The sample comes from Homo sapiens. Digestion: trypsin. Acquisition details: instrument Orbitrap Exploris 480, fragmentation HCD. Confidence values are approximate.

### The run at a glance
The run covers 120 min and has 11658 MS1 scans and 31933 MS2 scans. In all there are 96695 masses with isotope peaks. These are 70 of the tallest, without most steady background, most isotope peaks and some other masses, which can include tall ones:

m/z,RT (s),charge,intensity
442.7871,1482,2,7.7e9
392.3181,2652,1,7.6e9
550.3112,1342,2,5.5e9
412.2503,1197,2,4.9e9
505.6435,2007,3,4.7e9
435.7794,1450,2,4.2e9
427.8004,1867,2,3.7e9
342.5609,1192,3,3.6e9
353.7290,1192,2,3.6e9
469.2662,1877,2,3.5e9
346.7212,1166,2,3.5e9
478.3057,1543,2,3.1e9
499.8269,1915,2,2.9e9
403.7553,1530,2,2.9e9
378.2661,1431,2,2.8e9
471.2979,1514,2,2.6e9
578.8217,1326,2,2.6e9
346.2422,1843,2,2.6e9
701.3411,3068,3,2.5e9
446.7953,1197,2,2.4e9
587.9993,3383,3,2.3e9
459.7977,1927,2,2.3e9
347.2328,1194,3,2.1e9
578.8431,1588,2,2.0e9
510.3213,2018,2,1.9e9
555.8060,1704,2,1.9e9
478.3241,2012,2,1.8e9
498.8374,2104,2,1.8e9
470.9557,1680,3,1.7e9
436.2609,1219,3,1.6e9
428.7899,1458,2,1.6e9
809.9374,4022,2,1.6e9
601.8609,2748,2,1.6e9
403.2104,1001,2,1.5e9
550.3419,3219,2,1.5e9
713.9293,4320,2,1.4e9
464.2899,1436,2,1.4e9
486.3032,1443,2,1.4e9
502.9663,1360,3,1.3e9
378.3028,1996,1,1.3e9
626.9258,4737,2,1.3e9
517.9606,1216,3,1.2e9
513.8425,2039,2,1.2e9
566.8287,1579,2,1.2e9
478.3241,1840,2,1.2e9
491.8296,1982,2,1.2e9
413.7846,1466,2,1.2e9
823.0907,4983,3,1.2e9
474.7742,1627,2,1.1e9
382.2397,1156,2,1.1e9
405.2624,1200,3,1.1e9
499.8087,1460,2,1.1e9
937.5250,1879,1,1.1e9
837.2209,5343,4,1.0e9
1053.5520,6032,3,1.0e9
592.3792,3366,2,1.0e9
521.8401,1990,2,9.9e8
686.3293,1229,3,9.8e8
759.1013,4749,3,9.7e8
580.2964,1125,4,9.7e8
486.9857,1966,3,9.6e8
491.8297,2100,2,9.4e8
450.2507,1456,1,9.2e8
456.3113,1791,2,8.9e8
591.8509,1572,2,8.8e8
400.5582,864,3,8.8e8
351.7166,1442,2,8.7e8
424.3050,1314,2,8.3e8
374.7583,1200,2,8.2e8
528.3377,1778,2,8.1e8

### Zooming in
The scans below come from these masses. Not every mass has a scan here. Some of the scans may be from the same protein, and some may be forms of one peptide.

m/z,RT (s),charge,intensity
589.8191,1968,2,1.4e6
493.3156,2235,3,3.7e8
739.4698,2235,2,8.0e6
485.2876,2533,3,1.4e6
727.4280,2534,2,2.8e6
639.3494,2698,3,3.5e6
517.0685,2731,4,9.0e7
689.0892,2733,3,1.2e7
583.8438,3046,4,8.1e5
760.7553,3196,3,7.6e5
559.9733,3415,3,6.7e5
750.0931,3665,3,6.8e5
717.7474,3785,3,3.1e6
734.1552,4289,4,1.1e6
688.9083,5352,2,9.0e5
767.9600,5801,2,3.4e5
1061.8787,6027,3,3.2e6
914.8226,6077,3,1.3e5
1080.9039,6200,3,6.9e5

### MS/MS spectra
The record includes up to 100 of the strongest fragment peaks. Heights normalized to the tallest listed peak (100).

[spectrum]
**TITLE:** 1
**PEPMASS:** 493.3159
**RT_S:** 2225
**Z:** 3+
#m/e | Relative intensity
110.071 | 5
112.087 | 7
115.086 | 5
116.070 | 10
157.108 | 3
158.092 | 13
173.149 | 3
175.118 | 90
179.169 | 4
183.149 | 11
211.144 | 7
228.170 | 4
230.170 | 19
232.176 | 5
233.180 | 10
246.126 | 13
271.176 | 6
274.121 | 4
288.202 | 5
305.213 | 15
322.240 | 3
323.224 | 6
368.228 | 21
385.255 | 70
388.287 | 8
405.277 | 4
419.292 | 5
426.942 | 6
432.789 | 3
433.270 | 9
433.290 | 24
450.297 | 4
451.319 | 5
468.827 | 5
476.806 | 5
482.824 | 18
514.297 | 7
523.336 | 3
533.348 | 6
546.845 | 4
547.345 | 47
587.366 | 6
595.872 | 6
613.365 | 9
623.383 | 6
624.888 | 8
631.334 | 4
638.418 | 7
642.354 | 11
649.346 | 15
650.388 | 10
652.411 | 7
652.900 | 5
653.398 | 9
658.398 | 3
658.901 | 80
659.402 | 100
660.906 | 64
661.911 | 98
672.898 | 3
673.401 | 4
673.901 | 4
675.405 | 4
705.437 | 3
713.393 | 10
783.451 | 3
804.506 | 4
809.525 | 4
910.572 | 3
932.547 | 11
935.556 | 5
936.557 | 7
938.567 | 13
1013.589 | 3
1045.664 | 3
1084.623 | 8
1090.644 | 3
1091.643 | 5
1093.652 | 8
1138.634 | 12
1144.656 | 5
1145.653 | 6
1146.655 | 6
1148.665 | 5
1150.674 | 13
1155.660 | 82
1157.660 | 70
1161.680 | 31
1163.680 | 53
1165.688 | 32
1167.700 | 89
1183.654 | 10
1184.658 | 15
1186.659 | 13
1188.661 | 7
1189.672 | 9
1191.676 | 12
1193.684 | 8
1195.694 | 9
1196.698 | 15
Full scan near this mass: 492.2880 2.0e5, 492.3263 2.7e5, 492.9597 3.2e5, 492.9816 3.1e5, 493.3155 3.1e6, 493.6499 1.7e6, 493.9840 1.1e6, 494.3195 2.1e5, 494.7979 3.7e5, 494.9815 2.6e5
Fragment matches:
y1 +R: 175.118
y2 +L: 288.202
y3 +P: 385.255
y4 +E: 514.297
y5 +V: 613.365
y6 +K(tmtpro): 1045.664
y6^2: 523.336
b1 +(tmtpro)-Q: 433.270
b2^2 +K(tmtpro): 433.290
b3^2 +V: 482.824
b4^2 +E: 547.345
b5^2 +P: 595.872
b6^2 +L: 652.411
y1-18: 157.108
y1-17: 158.092
y2-17: 271.176
y3-17: 368.228
a1: 405.277
imm. R-17: 112.087
cleaved tag: 305.213
Best candidate: (tmtpro)-QK(tmtpro)VEPLR [99%]
From: Apolipoprotein A-I (APOA1, P02647)

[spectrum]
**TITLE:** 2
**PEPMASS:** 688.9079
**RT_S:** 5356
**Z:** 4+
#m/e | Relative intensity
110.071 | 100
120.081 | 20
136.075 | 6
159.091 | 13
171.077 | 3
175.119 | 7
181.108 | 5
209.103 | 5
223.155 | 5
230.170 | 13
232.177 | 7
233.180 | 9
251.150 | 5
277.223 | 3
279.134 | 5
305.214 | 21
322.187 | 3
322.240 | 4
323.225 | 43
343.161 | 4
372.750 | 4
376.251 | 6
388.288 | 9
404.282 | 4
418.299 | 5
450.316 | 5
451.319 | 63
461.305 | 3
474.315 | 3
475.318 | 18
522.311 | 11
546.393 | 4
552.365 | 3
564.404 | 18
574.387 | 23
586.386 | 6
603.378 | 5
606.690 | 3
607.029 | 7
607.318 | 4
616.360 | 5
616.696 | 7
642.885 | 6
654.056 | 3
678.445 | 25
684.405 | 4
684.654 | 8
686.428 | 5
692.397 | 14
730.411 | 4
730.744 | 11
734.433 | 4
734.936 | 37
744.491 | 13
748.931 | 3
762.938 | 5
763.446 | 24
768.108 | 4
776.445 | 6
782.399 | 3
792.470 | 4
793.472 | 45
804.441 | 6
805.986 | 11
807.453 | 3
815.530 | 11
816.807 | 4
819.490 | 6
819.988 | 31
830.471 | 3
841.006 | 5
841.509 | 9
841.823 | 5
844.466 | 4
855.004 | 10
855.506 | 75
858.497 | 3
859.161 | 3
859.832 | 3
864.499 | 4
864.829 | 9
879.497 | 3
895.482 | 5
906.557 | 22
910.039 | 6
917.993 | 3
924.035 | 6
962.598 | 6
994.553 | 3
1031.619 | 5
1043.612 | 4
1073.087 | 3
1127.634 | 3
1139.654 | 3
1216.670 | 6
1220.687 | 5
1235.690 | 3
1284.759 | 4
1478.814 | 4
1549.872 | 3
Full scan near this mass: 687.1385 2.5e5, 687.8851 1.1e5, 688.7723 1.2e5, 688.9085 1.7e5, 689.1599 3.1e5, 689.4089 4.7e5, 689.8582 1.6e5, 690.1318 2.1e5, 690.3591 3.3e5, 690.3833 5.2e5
Fragment matches:
y1 +K(tmtpro): 451.319
y2 +L: 564.404
y3 +N: 678.445
y5 +VE: 906.557
y6 +H: 1043.612
y6^2: 522.311
y8 +IQ: 1284.759
y8^2: 642.885
b1 +(tmtpro)-V: 404.282
b8^2: 734.936
b10^2 +IQ: 855.506
b11^2 +H: 924.035
b11^3: 616.360
b13^3 +VE: 692.397
b14^3 +N: 730.411
b15^3 +L: 768.108
y2-18: 546.393
precursor-18^4: 684.405
precursor-17^4: 684.654
int VEN: 343.161
imm. H: 110.071
cleaved tag: 305.214
b11^3 iso1: 616.696
b14^3 iso1: 730.744
Best candidate: (tmtpro)-VSK(tmtpro)AVEVM(ox)IQHVENLK(tmtpro) [70%]
From: Inositol 1,4,5-triphosphate receptor associated 2 (IRAG2, Q12912), if the peptide is right

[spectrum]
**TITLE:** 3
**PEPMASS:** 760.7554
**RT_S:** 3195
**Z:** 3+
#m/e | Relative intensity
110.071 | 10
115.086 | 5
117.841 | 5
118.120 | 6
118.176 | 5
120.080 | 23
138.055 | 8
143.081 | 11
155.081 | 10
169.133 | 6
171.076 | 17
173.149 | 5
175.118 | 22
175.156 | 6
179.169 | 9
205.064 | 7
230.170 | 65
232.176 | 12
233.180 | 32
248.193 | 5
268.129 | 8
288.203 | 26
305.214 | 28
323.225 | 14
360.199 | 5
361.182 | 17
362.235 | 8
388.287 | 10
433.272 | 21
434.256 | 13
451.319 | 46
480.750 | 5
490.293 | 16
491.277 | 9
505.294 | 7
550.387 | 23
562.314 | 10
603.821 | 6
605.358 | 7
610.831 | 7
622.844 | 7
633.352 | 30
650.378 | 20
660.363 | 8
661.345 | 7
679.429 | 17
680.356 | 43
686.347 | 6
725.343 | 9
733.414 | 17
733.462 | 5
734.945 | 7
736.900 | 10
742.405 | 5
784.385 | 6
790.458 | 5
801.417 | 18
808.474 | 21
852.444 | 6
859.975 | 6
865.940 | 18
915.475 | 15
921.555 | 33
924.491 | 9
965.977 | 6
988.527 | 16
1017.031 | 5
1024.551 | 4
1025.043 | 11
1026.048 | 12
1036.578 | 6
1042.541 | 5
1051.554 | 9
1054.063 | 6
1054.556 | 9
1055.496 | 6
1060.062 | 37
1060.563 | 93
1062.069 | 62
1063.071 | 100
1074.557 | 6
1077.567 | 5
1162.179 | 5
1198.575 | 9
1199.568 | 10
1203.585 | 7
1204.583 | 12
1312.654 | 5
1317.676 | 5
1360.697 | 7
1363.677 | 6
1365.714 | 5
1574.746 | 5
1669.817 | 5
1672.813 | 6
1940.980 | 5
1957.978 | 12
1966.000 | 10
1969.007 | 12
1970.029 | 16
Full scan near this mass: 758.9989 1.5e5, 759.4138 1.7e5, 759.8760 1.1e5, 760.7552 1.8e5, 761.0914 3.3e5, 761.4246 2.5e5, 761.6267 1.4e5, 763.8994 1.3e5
Fragment matches:
y1 +K(tmtpro): 451.319
y2 +V: 550.387
y3 +E: 679.429
y4 +E: 808.474
y5 +L: 921.555
y6 +D: 1036.578
y7^2 +K(tmtpro): 734.945
y9^2 +M(diox)S: 859.975
y10^2 +E: 924.491
b1 +(tmtpro)-Q: 433.272
b2 +E: 562.314
b3 +M(diox): 725.343
b5^2 +SK(tmtpro): 622.844
b6^2 +D: 680.356
b7^2 +L: 736.900
b8^2 +E: 801.417
b9^2 +E: 865.940
b10^2 +V: 915.475
y4-18: 790.458
cleaved tag: 305.214
Best candidate: (tmtpro)-QEM(diox)SK(tmtpro)DLEEVK(tmtpro) [90%]
From: Apolipoprotein A-I (APOA1, P02647)

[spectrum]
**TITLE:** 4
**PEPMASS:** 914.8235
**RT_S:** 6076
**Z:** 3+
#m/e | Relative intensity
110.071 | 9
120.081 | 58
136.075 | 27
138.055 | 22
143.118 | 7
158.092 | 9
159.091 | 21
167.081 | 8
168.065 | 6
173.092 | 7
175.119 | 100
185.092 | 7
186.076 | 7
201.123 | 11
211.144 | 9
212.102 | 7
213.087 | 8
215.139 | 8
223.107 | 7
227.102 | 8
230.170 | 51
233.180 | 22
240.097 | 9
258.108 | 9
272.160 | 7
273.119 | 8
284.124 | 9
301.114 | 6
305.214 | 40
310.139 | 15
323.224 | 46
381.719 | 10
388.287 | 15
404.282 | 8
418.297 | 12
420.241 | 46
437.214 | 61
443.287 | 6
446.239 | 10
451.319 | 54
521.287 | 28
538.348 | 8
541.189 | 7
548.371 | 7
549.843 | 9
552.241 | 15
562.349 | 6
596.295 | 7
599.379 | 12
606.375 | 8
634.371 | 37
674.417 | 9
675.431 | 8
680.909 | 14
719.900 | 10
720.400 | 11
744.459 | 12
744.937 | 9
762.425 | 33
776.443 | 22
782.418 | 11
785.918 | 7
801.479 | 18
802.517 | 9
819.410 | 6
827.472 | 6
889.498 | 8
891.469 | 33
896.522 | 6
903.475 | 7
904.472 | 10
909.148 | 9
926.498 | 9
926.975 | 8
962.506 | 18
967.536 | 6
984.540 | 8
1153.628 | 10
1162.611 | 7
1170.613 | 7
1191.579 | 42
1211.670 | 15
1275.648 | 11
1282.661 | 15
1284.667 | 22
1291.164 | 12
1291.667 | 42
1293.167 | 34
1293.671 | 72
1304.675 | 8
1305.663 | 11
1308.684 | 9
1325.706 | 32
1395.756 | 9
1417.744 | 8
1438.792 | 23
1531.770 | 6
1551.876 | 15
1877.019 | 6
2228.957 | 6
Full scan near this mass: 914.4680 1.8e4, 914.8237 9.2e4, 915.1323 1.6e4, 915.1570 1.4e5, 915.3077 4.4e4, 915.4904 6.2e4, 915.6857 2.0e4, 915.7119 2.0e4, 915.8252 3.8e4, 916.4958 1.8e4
Fragment matches:
y1 +R: 175.119
y3 +FD: 437.214
y4 +D: 552.241
y5 +K(tmtpro): 984.540
y7 +NL: 1211.670
y8 +N: 1325.706
y9 +L: 1438.792
y9^2: 719.900
y10 +I: 1551.876
y10^2: 776.443
y13^2 +AND: 926.498
b1 +(tmtpro)-D: 420.241
b2 +T: 521.287
b3 +L: 634.371
b4 +Q: 762.425
b5 +E: 891.469
b6 +A: 962.506
b8 +ND: 1191.579
b9 +I: 1304.675
b10 +L: 1417.744
b11 +N: 1531.770
b15^2: 1153.628
b17^2 +FD: 1284.667
y1-17: 158.092
y2-17: 273.119
y8-17: 1308.684
a3: 606.375
precursor-17^3: 909.148
int TL: 215.139
int QE-18: 240.097
int QE: 258.108
int AND: 301.114
imm. F: 120.081
cleaved tag: 305.214
y9^2 iso1: 720.400
Best candidate: (tmtpro)-DTLQEANDILNNLK(tmtpro)DFDR [99%]
From: Laminin subunit gamma-1 (LAMC1, P11047)

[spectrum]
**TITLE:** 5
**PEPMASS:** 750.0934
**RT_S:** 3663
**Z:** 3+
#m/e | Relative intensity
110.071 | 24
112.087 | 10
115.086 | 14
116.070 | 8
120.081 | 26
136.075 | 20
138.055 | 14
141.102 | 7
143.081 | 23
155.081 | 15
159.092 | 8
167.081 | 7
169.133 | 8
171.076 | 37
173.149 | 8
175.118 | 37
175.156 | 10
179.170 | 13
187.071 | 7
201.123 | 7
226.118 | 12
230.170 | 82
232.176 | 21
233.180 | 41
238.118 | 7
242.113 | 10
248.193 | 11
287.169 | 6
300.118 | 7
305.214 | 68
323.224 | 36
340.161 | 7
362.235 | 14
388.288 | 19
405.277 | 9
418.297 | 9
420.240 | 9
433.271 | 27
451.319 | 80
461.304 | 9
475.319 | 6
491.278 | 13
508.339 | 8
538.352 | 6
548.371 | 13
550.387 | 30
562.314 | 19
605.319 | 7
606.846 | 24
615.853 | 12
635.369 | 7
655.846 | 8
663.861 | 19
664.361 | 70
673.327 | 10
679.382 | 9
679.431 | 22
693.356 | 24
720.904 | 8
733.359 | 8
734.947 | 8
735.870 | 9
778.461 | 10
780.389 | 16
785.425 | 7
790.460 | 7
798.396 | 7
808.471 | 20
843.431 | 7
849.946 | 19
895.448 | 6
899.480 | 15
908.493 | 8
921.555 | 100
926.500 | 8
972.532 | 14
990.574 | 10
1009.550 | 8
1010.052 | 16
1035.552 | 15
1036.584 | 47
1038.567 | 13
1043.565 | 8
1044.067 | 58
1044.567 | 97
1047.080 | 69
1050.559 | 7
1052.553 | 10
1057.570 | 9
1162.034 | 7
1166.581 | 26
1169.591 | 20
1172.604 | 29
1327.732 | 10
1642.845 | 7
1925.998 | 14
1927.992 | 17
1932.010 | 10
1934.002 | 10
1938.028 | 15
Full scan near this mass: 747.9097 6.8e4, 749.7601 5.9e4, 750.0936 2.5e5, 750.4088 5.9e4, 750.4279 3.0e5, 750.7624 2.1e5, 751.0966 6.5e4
Against scan 3, this peptide measures about 31.99 Da lighter. Shared peaks include scan 3's b2, y1, y2, y3, y4, y5, y6 and y7^2. Moved by the same mass, divided by the ion's charge: scan 3's b3 to 693.356, b5^2 to 606.846, b6^2 to 664.361, b7^2 to 720.904, b8^2 to 785.425.
Fragment matches:
y1 +K(tmtpro): 451.319
y2 +V: 550.387
y3 +E: 679.431
y4 +E: 808.471
y5 +L: 921.555
y6 +D: 1036.584
y7^2 +K(tmtpro): 734.947
y8^2 +S: 778.461
b1 +(tmtpro)-Q: 433.271
b2 +E: 562.314
b3 +M: 693.356
b4 +S: 780.389
b5^2 +K(tmtpro): 606.846
b6^2 +D: 664.361
b7^2 +L: 720.904
b8^2 +E: 785.425
b9^2 +E: 849.946
b10^2 +V: 899.480
y4-18: 790.460
b6-17^2: 655.846
a1: 405.277
int SK(tmtpro)D: 635.369
cleaved tag: 305.214
Best candidate: (tmtpro)-QEMSK(tmtpro)DLEEVK(tmtpro) [99%]
From: Apolipoprotein A-I (APOA1, P02647)

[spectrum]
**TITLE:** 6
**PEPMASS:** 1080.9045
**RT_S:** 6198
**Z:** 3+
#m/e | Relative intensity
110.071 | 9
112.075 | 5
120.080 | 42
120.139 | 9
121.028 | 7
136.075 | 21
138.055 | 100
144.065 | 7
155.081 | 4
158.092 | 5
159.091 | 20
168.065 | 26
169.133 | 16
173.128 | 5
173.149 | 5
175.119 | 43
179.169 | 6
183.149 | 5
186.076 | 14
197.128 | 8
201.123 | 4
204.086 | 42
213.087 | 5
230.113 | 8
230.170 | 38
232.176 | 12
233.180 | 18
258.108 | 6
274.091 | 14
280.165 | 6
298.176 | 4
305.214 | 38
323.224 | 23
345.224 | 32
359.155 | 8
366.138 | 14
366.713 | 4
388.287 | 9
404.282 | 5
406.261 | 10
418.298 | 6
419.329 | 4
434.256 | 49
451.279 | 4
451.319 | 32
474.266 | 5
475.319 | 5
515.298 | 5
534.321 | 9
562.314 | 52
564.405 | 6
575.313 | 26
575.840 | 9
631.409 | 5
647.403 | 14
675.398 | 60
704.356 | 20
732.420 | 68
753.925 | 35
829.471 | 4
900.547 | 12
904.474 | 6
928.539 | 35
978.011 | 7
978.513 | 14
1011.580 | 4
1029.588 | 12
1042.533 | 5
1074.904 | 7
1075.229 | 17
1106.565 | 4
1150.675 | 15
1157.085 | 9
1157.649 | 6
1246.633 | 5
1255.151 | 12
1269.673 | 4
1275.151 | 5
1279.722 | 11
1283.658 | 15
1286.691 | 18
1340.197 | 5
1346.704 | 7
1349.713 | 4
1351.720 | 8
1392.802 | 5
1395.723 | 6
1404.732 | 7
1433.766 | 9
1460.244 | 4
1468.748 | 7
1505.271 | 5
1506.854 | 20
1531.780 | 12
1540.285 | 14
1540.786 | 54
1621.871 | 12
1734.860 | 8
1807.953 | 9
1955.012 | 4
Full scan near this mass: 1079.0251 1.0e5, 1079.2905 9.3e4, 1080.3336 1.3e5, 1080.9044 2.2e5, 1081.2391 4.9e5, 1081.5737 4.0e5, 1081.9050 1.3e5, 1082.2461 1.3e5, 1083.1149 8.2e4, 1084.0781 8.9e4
Fragment matches:
y1 +R: 175.119
y3 +GL: 345.224
y4 +E: 474.266
y5 +T: 575.313
y7 +K(tmtpro)E(me): 1150.675
y7^2: 575.840
y8 +E: 1279.722
y9 +L: 1392.802
y10 +N: 1506.854
y10^2: 753.925
y11 +D: 1621.871
y12 +W: 1807.953
y12^2: 904.474
y13 +F: 1955.012
y13^2: 978.011
y14^2 +E: 1042.533
y15^2 +Q: 1106.565
y16^2 +T: 1157.085
y18^2 +PV: 1255.151
y19^2 +G: 1283.658
y20^2 +L: 1340.197
b1 +(tmtpro)-E: 434.256
b2 +Q: 562.314
b3 +L: 675.398
b4 +G: 732.420
b5 +P: 829.471
b6 +V: 928.539
b7 +T: 1029.588
b8 +Q: 1157.649
b9 +E: 1286.691
b10 +F: 1433.766
b12 +WD: 1734.860
y1-17: 158.092
y18-17^2: 1246.633
y19-17^2: 1275.151
y21-17^2: 1395.723
b7-18: 1011.580
b9-17: 1269.673
b20-17^2: 1468.748
a1: 406.261
a2: 534.321
a3: 647.403
a6: 900.547
precursor-18^3: 1074.904
precursor-17^3: 1075.229
int GP: 155.081
int PV-28: 169.133
int VT-28: 173.128
int PV: 197.128
int VT: 201.123
int TQ: 230.113
int QE: 258.108
int PVT-18: 280.165
int PVT: 298.176
int TQE: 359.155
imm. F: 120.080
imm. W: 159.091
cleaved tag: 305.214
y13^2 iso1: 978.513
Best candidate: (tmtpro)-EQLGPVTQEFWDNLEK(tmtpro)E(me)TEGLR [80%]; alternatively (tmtpro)-EQLGPVTQEFWDNLE(me)K(tmtpro)ETEGLR [5%]
The site of the modification is ambiguous.
From: Apolipoprotein A-I (APOA1, P02647)

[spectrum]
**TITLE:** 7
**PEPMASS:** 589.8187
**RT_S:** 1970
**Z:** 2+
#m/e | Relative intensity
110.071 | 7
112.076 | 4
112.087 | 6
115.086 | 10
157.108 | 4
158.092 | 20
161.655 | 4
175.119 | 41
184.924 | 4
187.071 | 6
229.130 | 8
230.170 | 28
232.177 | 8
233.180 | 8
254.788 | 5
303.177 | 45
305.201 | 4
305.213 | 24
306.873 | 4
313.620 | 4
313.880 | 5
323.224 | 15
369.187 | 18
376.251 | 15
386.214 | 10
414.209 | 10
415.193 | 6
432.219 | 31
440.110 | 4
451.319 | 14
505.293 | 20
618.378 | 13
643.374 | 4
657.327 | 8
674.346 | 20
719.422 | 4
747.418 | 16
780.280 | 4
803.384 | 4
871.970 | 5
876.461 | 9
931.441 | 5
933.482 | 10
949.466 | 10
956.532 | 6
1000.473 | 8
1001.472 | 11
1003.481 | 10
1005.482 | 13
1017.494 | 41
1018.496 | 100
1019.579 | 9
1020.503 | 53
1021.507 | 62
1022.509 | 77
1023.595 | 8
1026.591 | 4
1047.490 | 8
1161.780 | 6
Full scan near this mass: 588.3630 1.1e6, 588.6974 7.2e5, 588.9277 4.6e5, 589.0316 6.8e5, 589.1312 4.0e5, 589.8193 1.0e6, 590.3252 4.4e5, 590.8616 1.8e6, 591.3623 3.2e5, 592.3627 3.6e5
Fragment matches:
y1 +R: 175.119
y3 +GA: 303.177
y4 +E: 432.219
y6 +LQ(deam): 674.346
y7 +E: 803.384
b1 +(tmtpro)-A: 376.251
b2 +E: 505.293
b3 +L: 618.378
b4 +Q(deam): 747.418
b5 +E: 876.461
b6 +G: 933.482
y1-18: 157.108
y1-17: 158.092
y2-17: 229.130
y4-18: 414.209
y4-17: 415.193
a4: 719.422
imm. R-17: 112.087
cleaved tag: 305.213
Best candidate: (tmtpro)-AELQ(deam)EGAR [99%]
From: Apolipoprotein A-I (APOA1, P02647)

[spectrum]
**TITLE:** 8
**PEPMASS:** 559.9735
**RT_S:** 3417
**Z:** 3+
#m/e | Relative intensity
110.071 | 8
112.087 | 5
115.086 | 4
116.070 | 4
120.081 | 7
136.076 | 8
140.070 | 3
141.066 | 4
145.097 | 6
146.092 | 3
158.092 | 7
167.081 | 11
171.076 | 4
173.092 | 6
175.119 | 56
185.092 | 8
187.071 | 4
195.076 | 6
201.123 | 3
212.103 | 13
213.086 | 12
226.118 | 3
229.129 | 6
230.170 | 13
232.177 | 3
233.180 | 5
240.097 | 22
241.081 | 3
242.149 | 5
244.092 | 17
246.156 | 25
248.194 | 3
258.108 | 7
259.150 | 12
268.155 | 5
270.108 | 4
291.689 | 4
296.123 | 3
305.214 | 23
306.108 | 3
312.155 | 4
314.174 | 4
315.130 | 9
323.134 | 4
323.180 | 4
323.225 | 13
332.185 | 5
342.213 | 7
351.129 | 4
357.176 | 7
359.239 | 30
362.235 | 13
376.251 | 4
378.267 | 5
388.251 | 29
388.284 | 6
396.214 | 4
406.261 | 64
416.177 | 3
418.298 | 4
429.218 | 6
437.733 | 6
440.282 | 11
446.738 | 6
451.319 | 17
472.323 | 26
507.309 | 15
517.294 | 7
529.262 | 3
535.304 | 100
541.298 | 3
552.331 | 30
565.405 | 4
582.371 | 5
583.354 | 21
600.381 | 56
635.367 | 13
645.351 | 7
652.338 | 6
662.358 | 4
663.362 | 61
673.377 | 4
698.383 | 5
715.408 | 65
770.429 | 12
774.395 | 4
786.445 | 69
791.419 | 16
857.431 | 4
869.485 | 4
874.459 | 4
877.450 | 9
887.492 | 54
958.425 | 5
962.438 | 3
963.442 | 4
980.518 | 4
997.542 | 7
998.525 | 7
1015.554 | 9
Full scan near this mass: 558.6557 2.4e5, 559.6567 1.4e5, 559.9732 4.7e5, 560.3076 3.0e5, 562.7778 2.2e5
Fragment matches:
y1 +R: 175.119
y2 +A: 246.156
y3 +L: 359.239
y4 +L: 472.323
y5 +Q: 600.381
y6 +D: 715.408
y7 +A: 786.445
y8 +T: 887.492
y9 +Q: 1015.554
b1 +(tmtpro)-T: 406.261
b2 +E: 535.304
b3 +Q: 663.362
b4 +Q: 791.419
y1-17: 158.092
y2-17: 229.129
y3-17: 342.213
y5-17: 583.354
y6-17: 698.383
y8-18: 869.485
y9-18: 997.542
y9-17: 998.525
b2-18: 517.294
b3-18: 645.351
b4-17: 774.395
b5-18: 874.459
a1: 378.267
a2: 507.309
a3: 635.367
int TA-28: 145.097
int TA: 173.092
int AD: 187.071
int EQ-18: 240.097
int QL: 242.149
int DQ: 244.092
int EQ: 258.108
int ADQ: 315.130
int DQL: 357.176
int QTAD: 416.177
imm. R-17: 112.087
cleaved tag: 305.214
Best candidate: (tmtpro)-TEQQTADQLLAR [99%]
From: Laminin subunit gamma-1 (LAMC1, P11047)

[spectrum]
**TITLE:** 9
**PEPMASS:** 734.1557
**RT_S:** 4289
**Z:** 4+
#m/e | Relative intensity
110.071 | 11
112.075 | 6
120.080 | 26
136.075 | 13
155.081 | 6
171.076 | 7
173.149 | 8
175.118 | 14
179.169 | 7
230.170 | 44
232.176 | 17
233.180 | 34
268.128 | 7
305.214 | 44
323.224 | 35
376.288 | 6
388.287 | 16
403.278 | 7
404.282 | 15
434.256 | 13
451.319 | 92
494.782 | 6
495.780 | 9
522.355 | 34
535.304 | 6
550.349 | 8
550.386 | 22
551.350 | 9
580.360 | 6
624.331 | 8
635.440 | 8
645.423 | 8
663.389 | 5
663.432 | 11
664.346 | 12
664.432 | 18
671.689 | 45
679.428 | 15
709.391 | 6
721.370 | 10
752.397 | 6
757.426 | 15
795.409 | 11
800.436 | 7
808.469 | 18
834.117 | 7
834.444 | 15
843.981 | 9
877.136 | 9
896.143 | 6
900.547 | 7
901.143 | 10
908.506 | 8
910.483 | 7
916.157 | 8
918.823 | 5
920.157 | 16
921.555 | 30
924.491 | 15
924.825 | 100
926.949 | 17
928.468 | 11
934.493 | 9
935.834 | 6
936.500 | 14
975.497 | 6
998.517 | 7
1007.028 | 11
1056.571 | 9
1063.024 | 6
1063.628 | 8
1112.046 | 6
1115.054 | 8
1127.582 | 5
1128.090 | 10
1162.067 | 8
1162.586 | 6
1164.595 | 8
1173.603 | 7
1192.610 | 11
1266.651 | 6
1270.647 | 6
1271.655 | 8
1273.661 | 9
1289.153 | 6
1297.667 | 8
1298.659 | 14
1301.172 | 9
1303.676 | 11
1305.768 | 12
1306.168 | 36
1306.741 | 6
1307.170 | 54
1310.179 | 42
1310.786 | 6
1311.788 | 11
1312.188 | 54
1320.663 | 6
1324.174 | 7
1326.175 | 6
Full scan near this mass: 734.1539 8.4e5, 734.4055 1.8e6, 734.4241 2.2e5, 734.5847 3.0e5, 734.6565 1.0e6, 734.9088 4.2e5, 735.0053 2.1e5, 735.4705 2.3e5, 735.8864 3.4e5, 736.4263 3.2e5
Compared with scan 5, this peptide measures about 685.34 Da heavier. The peaks in common include that scan's y1, y2, y3, y4 and y5. Shifted by that mass, divided by the ion's charge: that scan's b6^2 to 1007.028 (b12^2 here), b8^2 to 1128.090 (b14^2 here), b9^2 to 1192.610 (b15^2 here).
Fragment matches:
y1 +K(tmtpro): 451.319
y2 +V: 550.386
y3 +E: 679.428
y4 +E: 808.469
y5 +L: 921.555
y9^2: 843.981
y10^2 +E: 908.506
y14^3: 757.426
y15^3 +E: 800.436
y16^3 +T: 834.117
b1 +(tmtpro)-E: 434.256
b2 +T: 535.304
b3 +E: 664.346
b4 +G: 721.370
b5 +L: 834.444
b6^2 +R: 495.780
b8^2 +QE: 624.331
b12^2: 1007.028
b12^3: 671.689
b13^3 +L: 709.391
b14^2 +E: 1128.090
b14^3: 752.397
b15^2 +E: 1192.610
b15^3: 795.409
b12-17^2: 998.517
cleaved tag: 305.214
Best candidate: (tmtpro)-ETEGLRQEMSK(tmtpro)DLEEVK(tmtpro) [99%]
From: Apolipoprotein A-I (APOA1, P02647)

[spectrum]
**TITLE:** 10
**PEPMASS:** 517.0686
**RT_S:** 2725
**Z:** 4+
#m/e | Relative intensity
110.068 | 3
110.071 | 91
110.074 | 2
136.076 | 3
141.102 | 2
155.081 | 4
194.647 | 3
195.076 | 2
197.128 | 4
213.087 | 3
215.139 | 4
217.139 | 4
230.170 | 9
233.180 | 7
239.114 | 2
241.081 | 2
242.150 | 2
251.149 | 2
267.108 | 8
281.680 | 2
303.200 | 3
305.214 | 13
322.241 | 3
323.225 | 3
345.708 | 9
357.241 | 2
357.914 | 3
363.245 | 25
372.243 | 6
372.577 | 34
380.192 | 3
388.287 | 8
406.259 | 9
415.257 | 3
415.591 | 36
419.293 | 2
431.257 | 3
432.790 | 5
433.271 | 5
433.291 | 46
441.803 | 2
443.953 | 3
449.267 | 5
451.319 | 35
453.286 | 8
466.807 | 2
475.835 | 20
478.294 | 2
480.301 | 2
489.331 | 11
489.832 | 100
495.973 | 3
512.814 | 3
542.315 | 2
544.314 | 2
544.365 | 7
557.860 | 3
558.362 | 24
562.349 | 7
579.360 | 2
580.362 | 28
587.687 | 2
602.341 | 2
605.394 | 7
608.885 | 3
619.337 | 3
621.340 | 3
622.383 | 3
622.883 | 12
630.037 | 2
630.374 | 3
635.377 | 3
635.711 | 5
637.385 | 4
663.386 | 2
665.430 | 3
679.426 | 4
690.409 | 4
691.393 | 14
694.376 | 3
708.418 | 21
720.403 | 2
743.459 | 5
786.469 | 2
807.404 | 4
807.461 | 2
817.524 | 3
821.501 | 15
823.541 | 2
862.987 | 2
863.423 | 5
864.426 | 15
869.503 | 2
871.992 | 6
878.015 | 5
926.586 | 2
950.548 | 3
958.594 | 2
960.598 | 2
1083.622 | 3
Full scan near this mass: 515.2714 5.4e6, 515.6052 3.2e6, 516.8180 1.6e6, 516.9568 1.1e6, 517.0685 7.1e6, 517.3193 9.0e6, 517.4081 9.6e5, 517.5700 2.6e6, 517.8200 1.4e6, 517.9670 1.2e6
Fragment matches:
y1 +K(tmtpro): 451.319
y2 +E: 580.362
y3 +Q: 708.418
y4 +L: 821.501
y5 +E: 950.548
b1 +(tmtpro)-Q: 433.271
b2^2 +K(tmtpro): 433.291
b3^2 +L: 489.832
b4^2 +H: 558.362
b4^3: 372.577
b5^2 +E: 622.883
b5^3: 415.591
b6^2 +L: 679.426
b6^3: 453.286
b7^2 +Q: 743.459
b7^3: 495.973
y2-18: 562.349
y2-18^2: 281.680
y3-18: 690.409
y3-17: 691.393
y3-18^2: 345.708
precursor-17^4: 512.814
int HE-28: 239.114
int LQ: 242.150
int LH: 251.149
int HE: 267.108
int LHE: 380.192
imm. H: 110.071
cleaved tag: 305.214
Best candidate: (tmtpro)-QK(tmtpro)LHELQEK(tmtpro) [99%]
From: Apolipoprotein A-I (APOA1, P02647)

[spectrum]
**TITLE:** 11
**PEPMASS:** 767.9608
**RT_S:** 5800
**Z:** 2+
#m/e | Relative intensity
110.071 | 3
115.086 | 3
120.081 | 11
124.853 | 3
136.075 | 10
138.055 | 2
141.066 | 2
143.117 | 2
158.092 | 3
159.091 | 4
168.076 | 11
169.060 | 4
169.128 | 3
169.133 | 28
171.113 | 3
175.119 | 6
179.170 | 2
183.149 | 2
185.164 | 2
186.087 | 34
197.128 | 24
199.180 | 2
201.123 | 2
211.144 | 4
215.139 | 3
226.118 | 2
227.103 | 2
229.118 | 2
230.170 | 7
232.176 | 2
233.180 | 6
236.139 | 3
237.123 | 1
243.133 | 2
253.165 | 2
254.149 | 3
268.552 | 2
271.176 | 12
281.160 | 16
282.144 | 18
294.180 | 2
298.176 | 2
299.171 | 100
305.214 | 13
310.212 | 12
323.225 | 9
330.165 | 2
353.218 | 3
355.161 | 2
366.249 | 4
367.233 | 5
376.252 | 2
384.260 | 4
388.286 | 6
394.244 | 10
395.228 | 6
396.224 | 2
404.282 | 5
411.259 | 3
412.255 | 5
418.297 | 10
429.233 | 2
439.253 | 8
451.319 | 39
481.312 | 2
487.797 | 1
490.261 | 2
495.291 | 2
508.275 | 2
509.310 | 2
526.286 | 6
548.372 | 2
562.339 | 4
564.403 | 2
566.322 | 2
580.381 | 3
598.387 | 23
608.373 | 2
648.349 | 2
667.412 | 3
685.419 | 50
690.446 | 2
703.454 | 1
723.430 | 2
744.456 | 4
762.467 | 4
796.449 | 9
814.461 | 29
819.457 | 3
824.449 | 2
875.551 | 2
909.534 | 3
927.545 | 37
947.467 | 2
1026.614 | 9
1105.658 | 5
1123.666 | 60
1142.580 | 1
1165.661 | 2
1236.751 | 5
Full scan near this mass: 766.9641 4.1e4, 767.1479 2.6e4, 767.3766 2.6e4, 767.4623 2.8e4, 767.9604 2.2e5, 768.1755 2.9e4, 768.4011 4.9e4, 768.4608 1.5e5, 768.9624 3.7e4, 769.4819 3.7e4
Fragment matches:
y1 +K(tmtpro): 451.319
y2 +F: 598.387
y3 +S: 685.419
y4 +E: 814.461
y5 +L: 927.545
y6 +V: 1026.614
y7 +P: 1123.666
y7^2: 562.339
y8 +L: 1236.751
b2 +QG: 186.087
b3 +L: 299.171
b4 +L: 412.255
b5 +P: 509.310
b6 +V: 608.373
y2-18: 580.381
y3-18: 667.412
y4-18: 796.449
y5-18: 909.534
y7-18: 1105.658
b2-18: 168.076
b2-17: 169.060
b3-18: 281.160
b3-17: 282.144
b4-18: 394.244
b4-17: 395.228
b7-18: 703.454
a2: 158.092
a3: 271.176
a4: 384.260
a5: 481.312
int GL-28: 143.117
int PV-28: 169.133
int GL: 171.113
int LP-28: 183.149
int PV: 197.128
int LP: 211.144
int LE-28: 215.139
int LE: 243.133
int LPV: 310.212
int LES: 330.165
int VLES: 429.233
int PVLE: 439.253
int PVLES: 526.286
imm. F: 120.081
cleaved tag: 305.214
Best candidate: QGLLPVLESFK(tmtpro) [99%]
From: Apolipoprotein A-I (APOA1, P02647)

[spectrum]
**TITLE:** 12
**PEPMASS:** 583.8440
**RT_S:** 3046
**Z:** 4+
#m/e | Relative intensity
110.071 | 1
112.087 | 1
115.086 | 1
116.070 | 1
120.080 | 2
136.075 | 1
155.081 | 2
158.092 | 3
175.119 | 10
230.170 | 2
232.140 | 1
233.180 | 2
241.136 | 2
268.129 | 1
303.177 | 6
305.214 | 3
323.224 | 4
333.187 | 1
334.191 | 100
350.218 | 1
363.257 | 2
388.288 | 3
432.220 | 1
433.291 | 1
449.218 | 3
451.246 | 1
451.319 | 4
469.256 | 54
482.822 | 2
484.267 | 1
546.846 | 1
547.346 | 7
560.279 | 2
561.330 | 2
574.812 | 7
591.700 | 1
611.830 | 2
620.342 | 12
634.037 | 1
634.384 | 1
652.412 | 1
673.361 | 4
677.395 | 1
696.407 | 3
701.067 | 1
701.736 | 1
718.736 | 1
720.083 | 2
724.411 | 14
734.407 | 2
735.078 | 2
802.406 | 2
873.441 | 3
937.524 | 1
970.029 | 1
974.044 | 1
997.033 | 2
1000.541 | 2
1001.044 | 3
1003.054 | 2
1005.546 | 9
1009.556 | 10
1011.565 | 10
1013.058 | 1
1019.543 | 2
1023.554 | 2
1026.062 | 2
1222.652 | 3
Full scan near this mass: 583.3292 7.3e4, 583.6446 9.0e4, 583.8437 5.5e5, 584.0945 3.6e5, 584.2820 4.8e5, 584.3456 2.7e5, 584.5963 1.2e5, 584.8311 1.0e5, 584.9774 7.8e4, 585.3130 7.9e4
Compared with scan 1, the neutral mass is about 854.42 Da heavier. The peaks in common include that scan's b2^2, b3^2, b4^2, b6^2 and y1.
Fragment matches:
y1 +R: 175.119
y3 +GA: 303.177
y4 +E: 432.220
y5 +Q: 560.279
y6 +L: 673.361
y7 +E: 802.406
y8 +A: 873.441
y11^2 +PLR: 620.342
y14^3 +K(tmtpro)VE: 634.037
b2^2 +(tmtpro)-QK(tmtpro): 433.291
b3^2 +V: 482.822
b4^2 +E: 547.346
b6^2 +PL: 652.412
b10^3: 591.700
b11^3 +Q: 634.384
b12^3 +E: 677.395
b13^3 +G: 696.407
b14^3 +A: 720.083
y1-17: 158.092
y11-17: 1222.652
y11-17^2: 611.830
imm. R-17: 112.087
cleaved tag: 305.214
Best candidate: (tmtpro)-QK(tmtpro)VEPLRAELQEGAR [99%]
From: Apolipoprotein A-I (APOA1, P02647)

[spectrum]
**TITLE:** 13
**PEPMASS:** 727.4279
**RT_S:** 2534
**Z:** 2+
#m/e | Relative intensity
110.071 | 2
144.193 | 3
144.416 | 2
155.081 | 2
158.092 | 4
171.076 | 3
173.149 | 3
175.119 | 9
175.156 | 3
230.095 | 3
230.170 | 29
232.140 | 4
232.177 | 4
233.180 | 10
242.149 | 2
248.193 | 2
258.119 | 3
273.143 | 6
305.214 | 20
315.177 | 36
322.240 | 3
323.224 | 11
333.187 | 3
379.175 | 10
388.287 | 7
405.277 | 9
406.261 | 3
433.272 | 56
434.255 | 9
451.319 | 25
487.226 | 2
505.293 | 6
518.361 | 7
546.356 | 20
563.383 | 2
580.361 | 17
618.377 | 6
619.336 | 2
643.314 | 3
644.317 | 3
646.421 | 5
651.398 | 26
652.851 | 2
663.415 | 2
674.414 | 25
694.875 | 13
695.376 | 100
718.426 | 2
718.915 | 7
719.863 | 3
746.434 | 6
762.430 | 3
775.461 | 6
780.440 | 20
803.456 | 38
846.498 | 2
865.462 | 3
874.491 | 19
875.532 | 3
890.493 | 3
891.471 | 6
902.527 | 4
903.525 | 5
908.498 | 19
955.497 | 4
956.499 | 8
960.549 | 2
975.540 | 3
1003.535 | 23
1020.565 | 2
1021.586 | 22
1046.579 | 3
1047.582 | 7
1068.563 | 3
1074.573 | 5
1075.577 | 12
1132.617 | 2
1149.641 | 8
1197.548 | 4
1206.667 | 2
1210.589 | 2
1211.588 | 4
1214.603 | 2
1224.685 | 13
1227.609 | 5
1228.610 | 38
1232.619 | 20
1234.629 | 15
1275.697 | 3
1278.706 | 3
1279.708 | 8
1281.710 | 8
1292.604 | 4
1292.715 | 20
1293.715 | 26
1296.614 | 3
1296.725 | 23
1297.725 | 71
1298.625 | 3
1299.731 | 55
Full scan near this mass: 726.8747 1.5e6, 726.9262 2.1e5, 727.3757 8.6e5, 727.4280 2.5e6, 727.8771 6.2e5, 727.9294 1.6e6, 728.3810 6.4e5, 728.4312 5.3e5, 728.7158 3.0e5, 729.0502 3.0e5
Fragment matches:
y1 +K(tmtpro): 451.319
y2 +E: 580.361
y3 +A: 651.398
y4 +E: 780.440
y5 +Q: 908.498
y6 +L: 1021.586
b1 +(tmtpro)-Q: 433.272
b2 +L: 546.356
b3 +Q: 674.414
b4 +E: 803.456
b5 +A: 874.491
b6 +E: 1003.535
y4-18: 762.430
y5-18: 890.493
y5-17: 891.471
a1: 405.277
a2: 518.361
a3: 646.421
a4: 775.461
a5: 846.498
a6: 975.540
precursor-18^2: 718.426
precursor-17^2: 718.915
cleaved tag: 305.214
Best candidate: (tmtpro)-QLQEAEK(tmtpro) [99%]
From: Laminin subunit gamma-1 (LAMC1, P11047)
Likely also present: (tmtpro)-EALQGVGDM(ox)GR, 2+, precursor 726.87. Ions: y1 175.119, y2 232.140, y3 379.175, b2 505.293, b3 618.377, b4 746.434, b6 902.527, b8 1074.573

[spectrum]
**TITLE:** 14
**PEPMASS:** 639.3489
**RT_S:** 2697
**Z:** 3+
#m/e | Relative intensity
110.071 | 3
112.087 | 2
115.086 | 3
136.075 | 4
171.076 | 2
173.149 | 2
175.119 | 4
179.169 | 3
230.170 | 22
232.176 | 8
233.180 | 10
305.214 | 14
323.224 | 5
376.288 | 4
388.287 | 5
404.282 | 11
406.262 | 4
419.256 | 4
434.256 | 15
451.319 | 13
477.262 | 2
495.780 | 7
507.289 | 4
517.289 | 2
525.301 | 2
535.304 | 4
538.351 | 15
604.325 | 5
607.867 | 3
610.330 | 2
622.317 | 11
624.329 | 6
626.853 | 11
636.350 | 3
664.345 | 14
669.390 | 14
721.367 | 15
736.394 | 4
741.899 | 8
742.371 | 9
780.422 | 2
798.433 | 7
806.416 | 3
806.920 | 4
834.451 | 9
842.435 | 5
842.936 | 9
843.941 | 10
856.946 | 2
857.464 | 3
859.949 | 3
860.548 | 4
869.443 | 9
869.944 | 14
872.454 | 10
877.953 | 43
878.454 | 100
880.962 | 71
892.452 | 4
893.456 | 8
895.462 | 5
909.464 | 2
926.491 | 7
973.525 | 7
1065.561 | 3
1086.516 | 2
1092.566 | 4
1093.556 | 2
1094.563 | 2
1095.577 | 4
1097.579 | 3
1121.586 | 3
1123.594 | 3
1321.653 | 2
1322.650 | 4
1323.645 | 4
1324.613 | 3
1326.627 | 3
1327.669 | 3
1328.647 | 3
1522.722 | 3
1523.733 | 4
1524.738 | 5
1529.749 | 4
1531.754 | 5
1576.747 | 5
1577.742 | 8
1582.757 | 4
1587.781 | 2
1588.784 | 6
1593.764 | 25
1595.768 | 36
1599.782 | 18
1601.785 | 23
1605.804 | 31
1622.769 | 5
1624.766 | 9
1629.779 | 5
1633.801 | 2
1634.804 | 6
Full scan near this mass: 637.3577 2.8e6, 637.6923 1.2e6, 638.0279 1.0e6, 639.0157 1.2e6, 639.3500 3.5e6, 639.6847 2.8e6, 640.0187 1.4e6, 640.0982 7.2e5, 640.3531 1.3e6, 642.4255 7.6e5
Compared with scan 9, the neutral mass is about 1017.57 Da lighter. Shared peaks include scan 9's b1, b2, b3, b4, b5, b6^2, b8^2 and y1.
Fragment matches:
y1 +K(tmtpro): 451.319
y2 +S: 538.351
y3 +M: 669.390
y4 +E: 798.433
y5 +Q: 926.491
y8^2 +GLR: 626.853
y10^2 +TE: 741.899
b1 +(tmtpro)-E: 434.256
b2 +T: 535.304
b3 +E: 664.345
b4 +G: 721.367
b5 +L: 834.451
b6^2 +R: 495.780
b8^2 +QE: 624.329
y4-18: 780.422
y5-17: 909.464
y6-17: 1065.561
b2-18: 517.289
b6-17: 973.525
a1: 406.262
a3: 636.350
imm. R-17: 112.087
cleaved tag: 305.214
Best candidate: (tmtpro)-ETEGLRQEMSK(tmtpro) [99%]
From: Apolipoprotein A-I (APOA1, P02647)

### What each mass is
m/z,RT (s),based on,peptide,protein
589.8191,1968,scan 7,(tmtpro)-AELQ(deam)EGAR,APOA1
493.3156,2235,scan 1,(tmtpro)-QK(tmtpro)VEPLR,APOA1
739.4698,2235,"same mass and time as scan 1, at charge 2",(tmtpro)-QK(tmtpro)VEPLR,APOA1
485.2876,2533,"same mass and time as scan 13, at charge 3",(tmtpro)-QLQEAEK(tmtpro),LAMC1
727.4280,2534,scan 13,(tmtpro)-QLQEAEK(tmtpro),LAMC1
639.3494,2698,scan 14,(tmtpro)-ETEGLRQEMSK(tmtpro),APOA1
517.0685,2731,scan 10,(tmtpro)-QK(tmtpro)LHELQEK(tmtpro),APOA1
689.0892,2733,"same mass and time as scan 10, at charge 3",(tmtpro)-QK(tmtpro)LHELQEK(tmtpro),APOA1
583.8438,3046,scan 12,(tmtpro)-QK(tmtpro)VEPLRAELQEGAR,APOA1
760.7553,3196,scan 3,(tmtpro)-QEM(diox)SK(tmtpro)DLEEVK(tmtpro),APOA1
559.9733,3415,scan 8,(tmtpro)-TEQQTADQLLAR,LAMC1
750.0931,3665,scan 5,(tmtpro)-QEMSK(tmtpro)DLEEVK(tmtpro),APOA1
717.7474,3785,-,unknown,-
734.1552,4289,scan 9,(tmtpro)-ETEGLRQEMSK(tmtpro)DLEEVK(tmtpro),APOA1
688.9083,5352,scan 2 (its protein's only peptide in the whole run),(tmtpro)-VSK(tmtpro)AVEVM(ox)IQHVENLK(tmtpro) (uncertain),"IRAG2, if the peptide is right (rests on one peptide)"
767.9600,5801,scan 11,QGLLPVLESFK(tmtpro),APOA1
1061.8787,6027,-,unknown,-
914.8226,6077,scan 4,(tmtpro)-DTLQEANDILNNLK(tmtpro)DFDR,LAMC1
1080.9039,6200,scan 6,(tmtpro)-EQLGPVTQEFWDNLEK(tmtpro)E(me)TEGLR (site uncertain),APOA1

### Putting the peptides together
- Scans 1, 3, 5, 6, 7, 9, 10, 11, 12 and 14: 9 peptides of Apolipoprotein A-I (APOA1, P02647). These scans cover residues 86-118, 141-164 and 240-250 of its 267 residues.
- Scans 4, 8 and 13: 3 peptides of Laminin subunit gamma-1 (LAMC1, P11047). These scans cover residues 1330-1341, 1358-1375 and 1467-1473 of its 1609 residues.